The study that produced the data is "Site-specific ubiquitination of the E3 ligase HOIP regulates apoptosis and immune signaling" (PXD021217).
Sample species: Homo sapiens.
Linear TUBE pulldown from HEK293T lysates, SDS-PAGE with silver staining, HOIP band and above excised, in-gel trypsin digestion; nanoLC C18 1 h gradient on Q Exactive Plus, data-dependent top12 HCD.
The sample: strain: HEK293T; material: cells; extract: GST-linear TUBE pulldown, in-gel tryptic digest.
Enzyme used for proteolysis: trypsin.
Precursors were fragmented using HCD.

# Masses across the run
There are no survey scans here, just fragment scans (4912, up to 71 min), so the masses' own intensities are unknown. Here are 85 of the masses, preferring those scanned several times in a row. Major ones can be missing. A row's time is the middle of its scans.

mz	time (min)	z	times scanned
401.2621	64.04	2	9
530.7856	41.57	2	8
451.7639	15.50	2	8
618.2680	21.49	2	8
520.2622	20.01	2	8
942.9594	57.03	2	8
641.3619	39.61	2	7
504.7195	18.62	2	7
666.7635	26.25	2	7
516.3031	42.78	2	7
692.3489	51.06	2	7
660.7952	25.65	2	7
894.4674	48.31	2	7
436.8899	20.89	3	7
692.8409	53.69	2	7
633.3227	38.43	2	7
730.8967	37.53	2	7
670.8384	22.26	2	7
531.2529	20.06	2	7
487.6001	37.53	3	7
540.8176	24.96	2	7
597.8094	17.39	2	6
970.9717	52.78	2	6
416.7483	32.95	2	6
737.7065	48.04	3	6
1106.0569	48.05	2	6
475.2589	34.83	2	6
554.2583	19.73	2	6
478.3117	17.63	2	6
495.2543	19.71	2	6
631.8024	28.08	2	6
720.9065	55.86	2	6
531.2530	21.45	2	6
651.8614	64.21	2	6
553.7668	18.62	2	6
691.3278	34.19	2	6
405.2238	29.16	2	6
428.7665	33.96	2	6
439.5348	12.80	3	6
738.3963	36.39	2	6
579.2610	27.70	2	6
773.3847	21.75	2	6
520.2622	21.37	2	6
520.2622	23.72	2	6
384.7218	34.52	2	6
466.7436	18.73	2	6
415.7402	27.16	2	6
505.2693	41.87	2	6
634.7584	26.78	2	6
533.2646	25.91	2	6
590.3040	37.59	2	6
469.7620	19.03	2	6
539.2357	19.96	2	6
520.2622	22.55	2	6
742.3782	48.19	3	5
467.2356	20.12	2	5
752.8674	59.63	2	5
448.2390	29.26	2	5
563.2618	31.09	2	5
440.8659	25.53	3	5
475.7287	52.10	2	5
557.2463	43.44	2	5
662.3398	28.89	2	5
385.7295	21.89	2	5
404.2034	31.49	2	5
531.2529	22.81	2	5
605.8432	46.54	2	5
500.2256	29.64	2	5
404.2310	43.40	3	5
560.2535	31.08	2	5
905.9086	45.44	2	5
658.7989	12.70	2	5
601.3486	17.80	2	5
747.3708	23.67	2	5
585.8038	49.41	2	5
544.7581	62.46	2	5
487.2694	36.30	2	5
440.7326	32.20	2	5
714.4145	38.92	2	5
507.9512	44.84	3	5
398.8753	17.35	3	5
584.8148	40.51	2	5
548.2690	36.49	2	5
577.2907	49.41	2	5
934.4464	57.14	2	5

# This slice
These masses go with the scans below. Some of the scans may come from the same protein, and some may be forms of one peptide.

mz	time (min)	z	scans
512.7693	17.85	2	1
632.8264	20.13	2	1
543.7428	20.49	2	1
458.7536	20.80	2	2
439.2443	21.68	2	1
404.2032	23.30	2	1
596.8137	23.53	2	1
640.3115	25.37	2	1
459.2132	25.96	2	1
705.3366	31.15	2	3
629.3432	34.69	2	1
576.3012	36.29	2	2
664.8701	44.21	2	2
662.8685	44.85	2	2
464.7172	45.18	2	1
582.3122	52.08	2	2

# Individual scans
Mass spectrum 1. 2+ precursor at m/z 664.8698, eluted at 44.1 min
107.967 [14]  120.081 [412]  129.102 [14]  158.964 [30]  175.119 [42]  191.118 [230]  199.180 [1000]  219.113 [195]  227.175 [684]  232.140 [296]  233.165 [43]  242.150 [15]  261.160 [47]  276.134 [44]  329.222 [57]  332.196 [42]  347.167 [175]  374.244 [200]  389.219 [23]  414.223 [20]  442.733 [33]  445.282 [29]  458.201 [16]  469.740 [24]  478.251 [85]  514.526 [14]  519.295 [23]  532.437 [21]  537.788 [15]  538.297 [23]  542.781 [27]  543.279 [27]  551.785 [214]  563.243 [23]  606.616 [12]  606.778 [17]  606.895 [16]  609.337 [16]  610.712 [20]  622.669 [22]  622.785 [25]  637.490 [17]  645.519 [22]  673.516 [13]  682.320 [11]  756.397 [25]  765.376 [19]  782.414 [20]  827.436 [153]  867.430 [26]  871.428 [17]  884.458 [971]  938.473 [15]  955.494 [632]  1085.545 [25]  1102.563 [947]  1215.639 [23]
Proposed peptide: LIFAGKQLE[Dehydrated]DGR
Match probability: 0.85
Could also be: none of these (confidence 0.15)
Annotation: 175.119: y1 | 232.140: y2 | 347.167: y3 | 458.201: y4 | 827.436: y7 | 414.223: y7++ | 884.458: y8 | 442.733: y8++ | 955.494: y9 | 478.251: y9++ | 1102.563: y10 | 551.785: y10++ | 1215.639: y11 | 227.175: b2 | 374.244: b3 | 445.282: b4 | 682.320: y6-NH3 | 867.430: y8-NH3 | 938.473: y9-NH3 | 469.740: y9-NH3++ | 1085.545: y10-NH3 | 542.781: y10-H2O++ | 199.180: a2 | 191.118: int FA-CO | 219.113: int FA | 233.165: int IF-CO | 242.150: int QL | 261.160: int IF | 276.134: int FAG | 332.196: int IFA | 389.219: int IFAG | 120.081: Imm-F | 543.279: y10-H2O++ isotope

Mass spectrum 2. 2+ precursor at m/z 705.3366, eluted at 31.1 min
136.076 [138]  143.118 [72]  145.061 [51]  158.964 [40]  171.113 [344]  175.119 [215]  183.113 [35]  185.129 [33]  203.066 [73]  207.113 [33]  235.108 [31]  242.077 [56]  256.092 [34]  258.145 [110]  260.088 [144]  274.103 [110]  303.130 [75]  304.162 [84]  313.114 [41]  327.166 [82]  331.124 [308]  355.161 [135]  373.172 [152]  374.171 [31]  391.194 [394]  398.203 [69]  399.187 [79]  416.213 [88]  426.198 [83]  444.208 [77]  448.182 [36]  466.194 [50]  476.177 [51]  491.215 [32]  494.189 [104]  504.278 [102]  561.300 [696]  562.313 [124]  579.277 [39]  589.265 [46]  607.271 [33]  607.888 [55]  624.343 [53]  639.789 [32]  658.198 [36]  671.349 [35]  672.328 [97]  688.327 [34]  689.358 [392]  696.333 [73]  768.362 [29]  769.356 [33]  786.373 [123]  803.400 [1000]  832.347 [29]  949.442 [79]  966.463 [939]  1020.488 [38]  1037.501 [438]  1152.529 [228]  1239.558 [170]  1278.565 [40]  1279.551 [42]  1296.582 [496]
Proposed peptide: LGSS[Formyl]AEFRDSQGK
Match probability: 0.25
Could also be: none of these (confidence 0.75)
Annotation: 966.463: y8 | 1037.501: y9 | 1152.529: y10 | 1239.558: y11 | 1296.582: y12 | 171.113: b2 | 258.145: b3 | 373.172: b4 | 444.208: b5 | 949.442: y8-NH3 | 1278.565: y12-H2O | 1279.551: y12-NH3 | 639.789: y12-H2O++ | 355.161: b4-H2O | 426.198: b5-H2O | 143.118: a2 | 416.213: a5 | 696.333: parent-H2O++ | 242.077: int GSS[Formyl]-H2O | 256.092: int SS[Formyl]A-H2O | 260.088: int GSS[Formyl] | 274.103: int SS[Formyl]A | 313.114: int DSQ-H2O | 331.124: int DSQ

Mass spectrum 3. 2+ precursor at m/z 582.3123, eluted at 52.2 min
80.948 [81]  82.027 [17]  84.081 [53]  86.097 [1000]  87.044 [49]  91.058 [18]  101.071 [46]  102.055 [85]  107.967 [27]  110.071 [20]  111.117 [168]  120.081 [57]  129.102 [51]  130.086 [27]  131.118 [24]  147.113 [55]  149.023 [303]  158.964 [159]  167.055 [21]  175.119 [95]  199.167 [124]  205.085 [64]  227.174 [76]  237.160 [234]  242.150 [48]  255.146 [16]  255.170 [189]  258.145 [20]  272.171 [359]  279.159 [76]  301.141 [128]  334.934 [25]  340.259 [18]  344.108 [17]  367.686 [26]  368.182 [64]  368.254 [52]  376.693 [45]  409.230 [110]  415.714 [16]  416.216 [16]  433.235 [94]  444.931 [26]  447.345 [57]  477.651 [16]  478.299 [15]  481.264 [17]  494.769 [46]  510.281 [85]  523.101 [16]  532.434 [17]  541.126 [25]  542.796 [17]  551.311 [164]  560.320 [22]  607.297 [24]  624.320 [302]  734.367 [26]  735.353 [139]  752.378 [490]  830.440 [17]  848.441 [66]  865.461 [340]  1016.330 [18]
Proposed peptide: none found

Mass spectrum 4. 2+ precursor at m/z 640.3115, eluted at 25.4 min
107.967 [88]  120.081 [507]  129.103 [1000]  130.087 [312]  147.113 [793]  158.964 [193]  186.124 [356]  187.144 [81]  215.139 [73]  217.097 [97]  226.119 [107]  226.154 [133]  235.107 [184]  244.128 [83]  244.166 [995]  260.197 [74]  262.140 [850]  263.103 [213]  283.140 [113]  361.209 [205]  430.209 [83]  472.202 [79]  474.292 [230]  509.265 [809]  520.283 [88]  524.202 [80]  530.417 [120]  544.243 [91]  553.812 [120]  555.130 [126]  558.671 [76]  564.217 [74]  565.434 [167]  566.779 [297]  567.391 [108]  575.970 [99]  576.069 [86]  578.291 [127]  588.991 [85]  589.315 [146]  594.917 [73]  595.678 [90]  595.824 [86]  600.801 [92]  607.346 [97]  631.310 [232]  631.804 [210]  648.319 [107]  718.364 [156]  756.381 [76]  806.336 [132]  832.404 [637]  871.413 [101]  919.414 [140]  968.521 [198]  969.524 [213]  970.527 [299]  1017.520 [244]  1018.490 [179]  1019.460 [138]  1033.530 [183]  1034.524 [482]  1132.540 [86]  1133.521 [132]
Proposed peptide: FDGKNEDLVDK
Match probability: 0.99
Could also be: none
Annotation: 147.113: y1 | 262.140: y2 | 361.209: y3 | 474.292: y4 | 589.315: y5 | 718.364: y6 | 832.404: y7 | 1017.520: y9 | 509.265: y9++ | 1132.540: y10 | 566.779: y10++ | 263.103: b2 | 806.336: b7 | 919.414: b8 | 1018.490: b9 | 1133.521: b10 | 129.103: y1-H2O | 130.087: y1-NH3 | 244.128: y2-H2O | 430.209: b4-H2O | 235.107: a2 | 631.310: parent-H2O++ | 631.804: parent-NH3++ | 186.124: int GK | 472.202: int NEDL | 120.081: Imm-F

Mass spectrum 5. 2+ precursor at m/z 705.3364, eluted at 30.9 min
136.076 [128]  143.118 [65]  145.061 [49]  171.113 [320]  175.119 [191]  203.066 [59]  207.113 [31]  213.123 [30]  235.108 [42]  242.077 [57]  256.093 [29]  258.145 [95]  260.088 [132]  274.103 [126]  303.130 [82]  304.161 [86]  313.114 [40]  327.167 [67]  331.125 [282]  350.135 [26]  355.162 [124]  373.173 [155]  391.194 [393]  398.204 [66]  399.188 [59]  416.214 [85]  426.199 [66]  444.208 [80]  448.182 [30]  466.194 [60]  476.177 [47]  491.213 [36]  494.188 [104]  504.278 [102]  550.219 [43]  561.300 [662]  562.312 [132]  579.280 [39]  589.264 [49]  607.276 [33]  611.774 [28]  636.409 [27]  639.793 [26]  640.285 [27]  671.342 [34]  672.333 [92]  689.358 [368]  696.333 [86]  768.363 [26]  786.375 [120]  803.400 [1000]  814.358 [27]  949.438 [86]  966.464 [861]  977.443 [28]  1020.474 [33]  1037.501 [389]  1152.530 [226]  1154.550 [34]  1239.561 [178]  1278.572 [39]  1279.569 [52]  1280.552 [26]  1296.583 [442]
Proposed peptide: LGSS[Formyl]AEFRDSQGK
Match probability: 0.25
Could also be: none of these (confidence 0.75)
Annotation: 966.464: y8 | 1037.501: y9 | 1152.530: y10 | 1239.561: y11 | 1296.583: y12 | 171.113: b2 | 258.145: b3 | 373.173: b4 | 444.208: b5 | 949.438: y8-NH3 | 1020.474: y9-NH3 | 611.774: y11-NH3++ | 1278.572: y12-H2O | 639.793: y12-H2O++ | 640.285: y12-NH3++ | 355.162: b4-H2O | 426.199: b5-H2O | 143.118: a2 | 416.214: a5 | 696.333: parent-H2O++ | 145.061: int GS | 203.066: int SS[Formyl] | 242.077: int GSS[Formyl]-H2O | 256.093: int SS[Formyl]A-H2O | 260.088: int GSS[Formyl] | 274.103: int SS[Formyl]A | 313.114: int DSQ-H2O | 331.125: int DSQ | 1279.569: y12-H2O isotope

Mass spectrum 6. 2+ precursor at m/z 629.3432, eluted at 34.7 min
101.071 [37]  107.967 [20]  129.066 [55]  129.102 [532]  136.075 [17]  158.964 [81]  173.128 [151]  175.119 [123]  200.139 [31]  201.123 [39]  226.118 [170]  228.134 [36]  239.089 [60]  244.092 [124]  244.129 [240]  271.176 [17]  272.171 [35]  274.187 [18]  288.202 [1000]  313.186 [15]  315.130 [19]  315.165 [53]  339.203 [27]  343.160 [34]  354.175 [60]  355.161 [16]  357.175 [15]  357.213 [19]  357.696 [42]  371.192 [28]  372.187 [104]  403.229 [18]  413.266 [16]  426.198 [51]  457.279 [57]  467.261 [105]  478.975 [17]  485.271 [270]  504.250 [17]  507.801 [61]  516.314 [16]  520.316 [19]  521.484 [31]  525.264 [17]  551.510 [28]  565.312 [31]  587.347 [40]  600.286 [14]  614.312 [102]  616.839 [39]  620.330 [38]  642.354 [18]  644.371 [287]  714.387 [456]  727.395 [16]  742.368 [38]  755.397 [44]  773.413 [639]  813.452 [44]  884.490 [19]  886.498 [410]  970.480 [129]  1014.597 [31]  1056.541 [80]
Proposed peptide: GADKIEGAIDIR
Match probability: 0.99
Could also be: none
Annotation: 175.119: y1 | 288.202: y2 | 403.229: y3 | 516.314: y4 | 587.347: y5 | 644.371: y6 | 773.413: y7 | 886.498: y8 | 1014.597: y9 | 507.801: y9++ | 565.312: y10++ | 129.066: b2 | 244.092: b3 | 372.187: b4 | 485.271: b5 | 614.312: b6 | 742.368: b8 | 970.480: b10 | 271.176: y2-NH3 | 755.397: y7-H2O | 354.175: b4-H2O | 355.161: b4-NH3 | 467.261: b5-H2O | 101.071: a2 | 457.279: a5 | 620.330: parent-H2O++ | 244.129: int DK | 315.165: int ADK | 357.175: int GAID | 357.213: int DKI | 371.192: int IEGA

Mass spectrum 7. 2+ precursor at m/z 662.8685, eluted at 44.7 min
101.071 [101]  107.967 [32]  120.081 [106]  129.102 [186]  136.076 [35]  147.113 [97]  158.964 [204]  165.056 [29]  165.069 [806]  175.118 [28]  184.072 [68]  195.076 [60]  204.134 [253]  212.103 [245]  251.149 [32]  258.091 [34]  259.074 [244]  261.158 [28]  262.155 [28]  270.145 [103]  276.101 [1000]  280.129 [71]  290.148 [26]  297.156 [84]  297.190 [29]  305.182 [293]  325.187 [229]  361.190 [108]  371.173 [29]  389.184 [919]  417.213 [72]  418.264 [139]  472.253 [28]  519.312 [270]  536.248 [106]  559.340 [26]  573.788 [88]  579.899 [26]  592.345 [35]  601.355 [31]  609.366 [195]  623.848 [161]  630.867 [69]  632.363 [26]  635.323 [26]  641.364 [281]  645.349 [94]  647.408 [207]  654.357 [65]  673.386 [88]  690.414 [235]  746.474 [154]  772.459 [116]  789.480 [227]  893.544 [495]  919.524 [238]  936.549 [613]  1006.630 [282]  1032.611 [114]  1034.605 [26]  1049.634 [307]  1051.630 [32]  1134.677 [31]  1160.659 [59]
Proposed peptide: M[Oxidation]QIFVK[Carbamyl]TLTGK
Match probability: 0.90
Could also be: none
Annotation: 147.113: y1 | 204.134: y2 | 305.182: y3 | 418.264: y4 | 519.312: y5 | 690.414: y6 | 789.480: y7 | 936.549: y8 | 1049.634: y9 | 276.101: b2 | 389.184: b3 | 536.248: b4 | 635.323: b5 | 129.102: y1-H2O | 673.386: y6-NH3 | 772.459: y7-NH3 | 919.524: y8-NH3 | 1032.611: y9-NH3 | 1160.659: y10-NH3 | 212.103: b2-CH4SO | 258.091: b2-H2O | 259.074: b2-NH3 | 325.187: b3-CH4SO | 371.173: b3-H2O | 472.253: b4-CH4SO | 361.190: a3 | 630.867: parent-CH4SO++ | 654.357: parent-NH3++ | 261.158: int IF | 101.071: Imm-Q | 120.081: Imm-F

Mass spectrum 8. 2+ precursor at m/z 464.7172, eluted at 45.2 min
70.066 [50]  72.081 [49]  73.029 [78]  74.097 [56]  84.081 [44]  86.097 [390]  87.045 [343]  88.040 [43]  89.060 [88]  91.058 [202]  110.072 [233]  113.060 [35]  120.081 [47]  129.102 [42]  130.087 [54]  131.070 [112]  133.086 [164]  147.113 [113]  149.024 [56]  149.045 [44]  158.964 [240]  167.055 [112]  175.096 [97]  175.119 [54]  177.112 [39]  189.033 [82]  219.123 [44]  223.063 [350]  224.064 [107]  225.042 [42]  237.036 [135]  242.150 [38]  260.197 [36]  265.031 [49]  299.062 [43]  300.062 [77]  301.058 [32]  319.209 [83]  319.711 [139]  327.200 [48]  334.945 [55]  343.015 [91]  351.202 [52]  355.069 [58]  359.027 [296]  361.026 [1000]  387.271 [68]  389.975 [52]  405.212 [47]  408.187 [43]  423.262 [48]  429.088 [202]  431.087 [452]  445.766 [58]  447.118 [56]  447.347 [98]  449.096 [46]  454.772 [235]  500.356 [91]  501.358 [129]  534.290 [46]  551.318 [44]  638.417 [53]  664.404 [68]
Proposed peptide: DC[+45.9877]IQYIK
Match probability: 0.90
Could also be: none
Annotation: 147.113: y1 | 260.197: y2 | 423.262: y3 | 551.318: y4 | 664.404: y5 | 265.031: b2 | 129.102: y1-H2O | 130.087: y1-NH3 | 534.290: y4-NH3 | 88.040: a1 | 237.036: a2 | 84.081: Imm-K-NH3 | 86.097: Imm-L/I

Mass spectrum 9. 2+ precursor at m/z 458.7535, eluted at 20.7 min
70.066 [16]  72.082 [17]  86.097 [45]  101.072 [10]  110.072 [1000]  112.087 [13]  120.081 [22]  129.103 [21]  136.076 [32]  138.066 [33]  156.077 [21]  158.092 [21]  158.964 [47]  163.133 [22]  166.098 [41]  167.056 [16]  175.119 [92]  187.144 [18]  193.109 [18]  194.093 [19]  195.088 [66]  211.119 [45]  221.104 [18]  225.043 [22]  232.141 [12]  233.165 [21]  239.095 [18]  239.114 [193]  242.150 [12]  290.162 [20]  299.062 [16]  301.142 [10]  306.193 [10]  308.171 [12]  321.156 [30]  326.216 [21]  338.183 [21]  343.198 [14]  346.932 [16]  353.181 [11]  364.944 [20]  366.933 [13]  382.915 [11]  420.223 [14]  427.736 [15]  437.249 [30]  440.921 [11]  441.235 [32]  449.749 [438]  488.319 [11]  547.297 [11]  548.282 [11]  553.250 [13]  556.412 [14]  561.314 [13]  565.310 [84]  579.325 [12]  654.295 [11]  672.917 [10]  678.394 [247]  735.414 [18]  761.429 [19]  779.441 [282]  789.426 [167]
Proposed peptide: HTIQVYR
Match probability: 0.99
Could also be: none
Annotation: 175.119: y1 | 338.183: y2 | 437.249: y3 | 565.310: y4 | 678.394: y5 | 779.441: y6 | 239.114: b2 | 579.325: b5 | 158.092: y1-NH3 | 321.156: y2-NH3 | 420.223: y3-NH3 | 547.297: y4-H2O | 548.282: y4-NH3 | 761.429: y6-H2O | 221.104: b2-H2O | 561.314: b5-H2O | 211.119: a2 | 449.749: parent-H2O++ | 242.150: int IQ | 343.198: int TIQ | 72.082: Imm-V | 86.097: Imm-L/I | 101.072: Imm-Q | 110.072: Imm-H | 112.087: Imm-R-NH3 | 136.076: Imm-Y

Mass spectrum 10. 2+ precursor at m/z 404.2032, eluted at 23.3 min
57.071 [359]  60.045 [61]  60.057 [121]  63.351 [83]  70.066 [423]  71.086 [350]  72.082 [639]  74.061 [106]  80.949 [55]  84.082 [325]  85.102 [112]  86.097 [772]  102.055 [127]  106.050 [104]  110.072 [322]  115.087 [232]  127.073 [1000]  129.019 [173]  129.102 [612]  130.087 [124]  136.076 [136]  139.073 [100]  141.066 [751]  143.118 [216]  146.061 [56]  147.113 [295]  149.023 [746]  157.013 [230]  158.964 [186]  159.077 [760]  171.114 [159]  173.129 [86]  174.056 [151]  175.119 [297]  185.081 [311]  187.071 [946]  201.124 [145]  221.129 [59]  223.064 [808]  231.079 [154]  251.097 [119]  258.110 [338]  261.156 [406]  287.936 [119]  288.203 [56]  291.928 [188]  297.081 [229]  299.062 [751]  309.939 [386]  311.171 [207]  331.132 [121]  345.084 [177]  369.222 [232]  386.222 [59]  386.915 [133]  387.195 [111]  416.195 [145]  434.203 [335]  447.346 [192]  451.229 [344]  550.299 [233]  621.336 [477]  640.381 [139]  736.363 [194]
Proposed peptide: ADAVW[Trp->Kynurenin]NK
Match probability: 0.90
Could also be: none
Annotation: 147.113: y1 | 261.156: y2 | 451.229: y3 | 550.299: y4 | 621.336: y5 | 311.171: y5++ | 736.363: y6 | 187.071: b2 | 258.110: b3 | 129.102: y1-H2O | 130.087: y1-NH3 | 434.203: y3-NH3 | 159.077: a2 | 72.082: Imm-V | 84.082: Imm-K-NH3

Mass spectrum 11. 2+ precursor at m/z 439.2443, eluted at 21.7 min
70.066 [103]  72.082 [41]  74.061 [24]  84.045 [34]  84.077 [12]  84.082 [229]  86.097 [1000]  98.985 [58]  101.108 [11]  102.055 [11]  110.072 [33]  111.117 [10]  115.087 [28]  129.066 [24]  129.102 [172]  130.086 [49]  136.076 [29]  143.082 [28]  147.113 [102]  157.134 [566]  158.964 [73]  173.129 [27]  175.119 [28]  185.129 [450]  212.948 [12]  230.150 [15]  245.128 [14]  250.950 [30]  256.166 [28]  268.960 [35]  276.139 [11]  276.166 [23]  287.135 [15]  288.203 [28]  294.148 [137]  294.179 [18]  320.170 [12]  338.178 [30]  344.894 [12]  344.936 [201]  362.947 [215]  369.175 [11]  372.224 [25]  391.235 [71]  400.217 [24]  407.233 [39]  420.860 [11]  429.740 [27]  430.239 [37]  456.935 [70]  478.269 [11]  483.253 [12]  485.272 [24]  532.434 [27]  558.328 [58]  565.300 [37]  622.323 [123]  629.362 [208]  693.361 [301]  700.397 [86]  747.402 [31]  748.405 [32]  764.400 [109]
Proposed peptide: LAAGSAIM[Oxidation]K
Match probability: 0.99
Could also be: none
Annotation: 147.113: y1 | 294.148: y2 | 407.233: y3 | 478.269: y4 | 565.300: y5 | 622.323: y6 | 693.361: y7 | 764.400: y8 | 185.129: b2 | 256.166: b3 | 400.217: b5 | 129.102: y1-H2O | 130.086: y1-NH3 | 230.150: y2-CH4SO | 276.139: y2-H2O | 558.328: y6-CH4SO | 629.362: y7-CH4SO | 338.178: y7-H2O++ | 700.397: y8-CH4SO | 157.134: a2 | 372.224: a5 | 430.239: parent-H2O++ | 115.087: int AA-CO | 129.066: int AG | 143.082: int AA | 287.135: int AAGS | 84.082: Imm-K-NH3 | 86.097: Imm-L/I | 101.108: Imm-K

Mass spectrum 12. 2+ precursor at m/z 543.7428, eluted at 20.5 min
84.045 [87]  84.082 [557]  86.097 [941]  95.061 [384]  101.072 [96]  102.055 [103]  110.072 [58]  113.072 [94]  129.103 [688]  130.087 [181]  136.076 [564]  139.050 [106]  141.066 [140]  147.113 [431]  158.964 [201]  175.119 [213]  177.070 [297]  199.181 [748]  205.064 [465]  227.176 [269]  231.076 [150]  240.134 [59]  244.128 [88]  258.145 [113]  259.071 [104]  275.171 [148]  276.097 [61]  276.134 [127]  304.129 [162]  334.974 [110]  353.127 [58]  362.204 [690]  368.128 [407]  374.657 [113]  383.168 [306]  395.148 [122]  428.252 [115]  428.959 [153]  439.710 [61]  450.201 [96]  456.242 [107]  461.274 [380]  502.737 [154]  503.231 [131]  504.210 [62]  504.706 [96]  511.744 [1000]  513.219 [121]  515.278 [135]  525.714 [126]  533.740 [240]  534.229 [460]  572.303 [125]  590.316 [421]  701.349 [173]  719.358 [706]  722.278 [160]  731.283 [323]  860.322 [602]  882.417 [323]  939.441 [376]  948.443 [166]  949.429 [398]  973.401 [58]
Proposed peptide: M[Oxidation]GYEEVSQK
Match probability: 0.99
Could also be: none
Annotation: 147.113: y1 | 275.171: y2 | 362.204: y3 | 461.274: y4 | 590.316: y5 | 719.358: y6 | 882.417: y7 | 939.441: y8 | 205.064: b2 | 368.128: b3 | 129.103: y1-H2O | 130.087: y1-NH3 | 258.145: y2-NH3 | 572.303: y5-H2O | 701.349: y6-H2O | 141.066: b2-CH4SO | 304.129: b3-CH4SO | 177.070: a2 | 511.744: parent-CH4SO++ | 84.045: Imm-E-H2O | 84.082: Imm-K-NH3 | 101.072: Imm-Q | 102.055: Imm-E | 136.076: Imm-Y

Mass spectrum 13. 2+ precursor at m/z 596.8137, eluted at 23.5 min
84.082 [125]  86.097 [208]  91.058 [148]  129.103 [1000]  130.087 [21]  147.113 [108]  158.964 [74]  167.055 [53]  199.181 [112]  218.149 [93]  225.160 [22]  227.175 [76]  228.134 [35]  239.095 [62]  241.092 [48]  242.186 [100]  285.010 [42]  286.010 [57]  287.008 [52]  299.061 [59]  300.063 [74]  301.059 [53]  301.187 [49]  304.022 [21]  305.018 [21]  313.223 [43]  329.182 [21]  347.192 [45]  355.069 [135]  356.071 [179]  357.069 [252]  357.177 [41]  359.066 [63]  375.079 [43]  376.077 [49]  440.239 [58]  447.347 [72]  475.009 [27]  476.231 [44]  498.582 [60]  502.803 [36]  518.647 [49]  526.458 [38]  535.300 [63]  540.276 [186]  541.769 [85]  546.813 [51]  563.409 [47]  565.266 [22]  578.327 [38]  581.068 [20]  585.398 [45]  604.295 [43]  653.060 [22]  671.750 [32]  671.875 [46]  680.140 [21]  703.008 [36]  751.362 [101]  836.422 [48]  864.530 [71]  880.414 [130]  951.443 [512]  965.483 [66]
Proposed peptide: LKAEFQEEAK
Match probability: 0.99
Could also be: none
Annotation: 147.113: y1 | 218.149: y2 | 347.192: y3 | 476.231: y4 | 604.295: y5 | 751.362: y6 | 880.414: y7 | 951.443: y8 | 540.276: y9++ | 242.186: b2 | 313.223: b3 | 129.103: y1-H2O | 130.087: y1-NH3 | 329.182: y3-H2O | 225.160: b2-NH3 | 84.082: Imm-K-NH3 | 86.097: Imm-L/I

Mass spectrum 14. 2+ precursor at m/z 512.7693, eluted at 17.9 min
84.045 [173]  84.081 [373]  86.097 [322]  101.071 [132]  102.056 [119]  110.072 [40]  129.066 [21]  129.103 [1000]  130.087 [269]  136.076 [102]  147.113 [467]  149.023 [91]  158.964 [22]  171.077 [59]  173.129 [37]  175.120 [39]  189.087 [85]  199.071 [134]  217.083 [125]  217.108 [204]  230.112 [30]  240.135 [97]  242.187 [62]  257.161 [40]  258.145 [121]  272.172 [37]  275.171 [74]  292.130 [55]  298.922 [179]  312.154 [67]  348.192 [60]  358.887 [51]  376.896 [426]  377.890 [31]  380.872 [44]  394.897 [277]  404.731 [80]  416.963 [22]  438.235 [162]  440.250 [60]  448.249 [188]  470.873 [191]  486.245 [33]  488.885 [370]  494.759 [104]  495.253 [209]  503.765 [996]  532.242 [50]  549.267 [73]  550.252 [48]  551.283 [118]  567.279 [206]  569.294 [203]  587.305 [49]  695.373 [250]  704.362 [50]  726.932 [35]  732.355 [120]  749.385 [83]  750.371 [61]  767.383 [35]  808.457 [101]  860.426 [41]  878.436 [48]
Proposed peptide: ESLKEYQK
Match probability: 0.99
Could also be: none
Annotation: 147.113: y1 | 275.171: y2 | 438.235: y3 | 567.279: y4 | 695.373: y5 | 348.192: y5++ | 808.457: y6 | 404.731: y6++ | 448.249: y7++ | 217.083: b2 | 587.305: b5 | 750.371: b6 | 878.436: b7 | 129.103: y1-H2O | 130.087: y1-NH3 | 257.161: y2-H2O | 258.145: y2-NH3 | 549.267: y4-H2O | 550.252: y4-NH3 | 199.071: b2-H2O | 312.154: b3-H2O | 440.250: b4-H2O | 569.294: b5-H2O | 732.355: b6-H2O | 860.426: b7-H2O | 102.056: a1 | 189.087: a2 | 503.765: parent-H2O++ | 242.187: int LK | 292.130: int YQ | 84.045: Imm-E-H2O | 84.081: Imm-K-NH3 | 86.097: Imm-L/I | 101.071: Imm-Q | 136.076: Imm-Y

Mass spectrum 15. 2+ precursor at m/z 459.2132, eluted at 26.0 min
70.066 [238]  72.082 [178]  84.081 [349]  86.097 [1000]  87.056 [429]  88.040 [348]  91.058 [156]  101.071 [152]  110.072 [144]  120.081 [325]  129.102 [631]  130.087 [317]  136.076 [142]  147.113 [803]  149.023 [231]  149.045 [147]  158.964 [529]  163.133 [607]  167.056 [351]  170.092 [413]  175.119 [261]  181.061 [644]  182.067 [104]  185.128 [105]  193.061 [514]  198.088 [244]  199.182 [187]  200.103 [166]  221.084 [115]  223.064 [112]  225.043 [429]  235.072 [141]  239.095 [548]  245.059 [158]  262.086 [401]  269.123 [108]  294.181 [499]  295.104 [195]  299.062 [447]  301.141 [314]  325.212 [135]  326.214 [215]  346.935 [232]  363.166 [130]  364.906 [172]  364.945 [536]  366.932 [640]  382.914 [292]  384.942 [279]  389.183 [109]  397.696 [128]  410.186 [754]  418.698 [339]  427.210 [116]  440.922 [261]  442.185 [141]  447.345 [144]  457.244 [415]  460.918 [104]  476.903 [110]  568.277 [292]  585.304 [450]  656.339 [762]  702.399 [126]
Proposed peptide: NM[Oxidation]AQYFK
Match probability: 0.99
Could also be: none
Annotation: 147.113: y1 | 294.181: y2 | 457.244: y3 | 585.304: y4 | 656.339: y5 | 262.086: b2 | 129.102: y1-H2O | 130.087: y1-NH3 | 568.277: y4-NH3 | 198.088: b2-CH4SO | 245.059: b2-NH3 | 269.123: b3-CH4SO | 87.056: a1 | 427.210: parent-CH4SO++ | 363.166: int AQY | 84.081: Imm-K-NH3 | 101.071: Imm-Q | 120.081: Imm-F | 136.076: Imm-Y

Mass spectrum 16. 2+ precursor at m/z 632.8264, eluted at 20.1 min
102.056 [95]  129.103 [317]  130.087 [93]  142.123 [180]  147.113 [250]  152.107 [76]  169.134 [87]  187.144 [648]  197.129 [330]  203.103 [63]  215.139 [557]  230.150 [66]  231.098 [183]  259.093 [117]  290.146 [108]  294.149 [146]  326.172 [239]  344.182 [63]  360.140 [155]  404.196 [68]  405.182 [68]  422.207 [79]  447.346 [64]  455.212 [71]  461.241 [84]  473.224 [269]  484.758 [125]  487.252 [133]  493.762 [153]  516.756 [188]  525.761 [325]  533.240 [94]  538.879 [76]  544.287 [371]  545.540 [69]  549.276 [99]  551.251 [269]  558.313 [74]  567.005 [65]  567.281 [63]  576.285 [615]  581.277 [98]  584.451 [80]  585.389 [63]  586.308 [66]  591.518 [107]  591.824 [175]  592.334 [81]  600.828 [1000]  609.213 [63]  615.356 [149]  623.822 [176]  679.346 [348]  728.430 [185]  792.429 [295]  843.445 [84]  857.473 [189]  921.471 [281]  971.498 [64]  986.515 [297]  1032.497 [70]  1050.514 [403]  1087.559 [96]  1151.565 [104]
Proposed peptide: LTEELKEQM[Oxidation]K
Match probability: 0.99
Could also be: none
Annotation: 147.113: y1 | 294.149: y2 | 422.207: y3 | 551.251: y4 | 679.346: y5 | 792.429: y6 | 921.471: y7 | 461.241: y7++ | 1050.514: y8 | 525.761: y8++ | 1151.565: y9 | 576.285: y9++ | 215.139: b2 | 344.182: b3 | 473.224: b4 | 586.308: b5 | 843.445: b7 | 971.498: b8 | 129.103: y1-H2O | 130.087: y1-NH3 | 230.150: y2-CH4SO | 404.196: y3-H2O | 405.182: y3-NH3 | 487.252: y4-CH4SO | 533.240: y4-H2O | 728.430: y6-CH4SO | 857.473: y7-CH4SO | 986.515: y8-CH4SO | 1032.497: y8-H2O | 493.762: y8-CH4SO++ | 516.756: y8-H2O++ | 1087.559: y9-CH4SO | 544.287: y9-CH4SO++ | 567.281: y9-H2O++ | 197.129: b2-H2O | 326.172: b3-H2O | 455.212: b4-H2O | 187.144: a2 | 558.313: a5 | 600.828: parent-CH4SO++ | 623.822: parent-H2O++ | 203.103: int TE-CO | 231.098: int TE | 259.093: int EE | 360.140: int TEE | 102.056: Imm-E

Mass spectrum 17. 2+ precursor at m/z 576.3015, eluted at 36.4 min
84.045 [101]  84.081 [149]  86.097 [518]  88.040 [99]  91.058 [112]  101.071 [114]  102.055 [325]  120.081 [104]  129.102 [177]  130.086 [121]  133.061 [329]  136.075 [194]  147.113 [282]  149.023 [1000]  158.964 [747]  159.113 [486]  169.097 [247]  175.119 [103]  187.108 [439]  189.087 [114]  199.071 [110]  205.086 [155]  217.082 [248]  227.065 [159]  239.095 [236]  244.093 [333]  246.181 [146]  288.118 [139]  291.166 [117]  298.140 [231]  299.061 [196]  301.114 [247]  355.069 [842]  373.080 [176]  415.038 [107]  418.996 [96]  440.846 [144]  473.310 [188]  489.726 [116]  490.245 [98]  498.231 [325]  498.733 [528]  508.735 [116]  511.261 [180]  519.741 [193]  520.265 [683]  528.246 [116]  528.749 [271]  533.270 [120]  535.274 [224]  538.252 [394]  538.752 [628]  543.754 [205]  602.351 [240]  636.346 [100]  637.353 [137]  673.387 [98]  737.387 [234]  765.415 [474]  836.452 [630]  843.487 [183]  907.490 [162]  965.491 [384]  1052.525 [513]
Proposed peptide: VSEAYENLVK
Match probability: 0.99
Could also be: none
Annotation: 147.113: y1 | 246.181: y2 | 473.310: y4 | 602.351: y5 | 765.415: y6 | 836.452: y7 | 965.491: y8 | 1052.525: y9 | 187.108: b2 | 129.102: y1-H2O | 130.086: y1-NH3 | 169.097: b2-H2O | 298.140: b3-H2O | 159.113: a2 | 288.118: int SEA | 84.045: Imm-E-H2O | 84.081: Imm-K-NH3 | 86.097: Imm-L/I | 102.055: Imm-E | 136.075: Imm-Y

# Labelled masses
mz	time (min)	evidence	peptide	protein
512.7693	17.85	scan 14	ESLKEYQK	NUP155
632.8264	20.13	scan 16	LTEELKEQM[Oxidation]K	SMC1A
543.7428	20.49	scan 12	M[Oxidation]GYEEVSQK	OTULIN
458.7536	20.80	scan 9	HTIQVYR	OTULIN
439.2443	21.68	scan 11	LAAGSAIM[Oxidation]K	PDS5A
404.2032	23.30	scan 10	ADAVW[Trp->Kynurenin]NK	LRPPRC
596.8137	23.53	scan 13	LKAEFQEEAK	DSP
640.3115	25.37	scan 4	FDGKNEDLVDK	OTULIN
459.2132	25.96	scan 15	NM[Oxidation]AQYFK	PLCG1
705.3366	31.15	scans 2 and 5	LGSS[Formyl]AEFRDSQGK (only a guess)	-
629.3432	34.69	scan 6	GADKIEGAIDIR	PLCG1
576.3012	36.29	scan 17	VSEAYENLVK	AMOT
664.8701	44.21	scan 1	LIFAGKQLE[Dehydrated]DGR	UBC (or a close relative)
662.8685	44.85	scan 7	M[Oxidation]QIFVK[Carbamyl]TLTGK	UBC (or a close relative)
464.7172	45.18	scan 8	DC[+45.9877]IQYIK	SMC1A
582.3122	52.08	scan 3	no label	-

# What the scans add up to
- Scans 1 and 7: 2 peptides of Polyubiquitin-C (UBC, P0CG48). These scans cover residues 1-11 and 43-54 of its 685 residues. Each could also come from a close relative.
- Scans 4, 9 and 12: 3 peptides of Ubiquitin thioesterase otulin (OTULIN, Q96BN8). These scans cover residues 108-116, 177-187 and 300-306 of its 352 residues.
- Scans 6 and 15: 2 peptides of 1-phosphatidylinositol 4,5-bisphosphate phosphodiesterase gamma-1 (PLCG1, P19174). These scans cover residues 65-76 and 424-430 of its 1290 residues.
- Scans 8 and 16: 2 peptides of Structural maintenance of chromosomes protein 1A (SMC1A, Q14683). These scans cover residues 555-561 and 681-690 of its 1233 residues.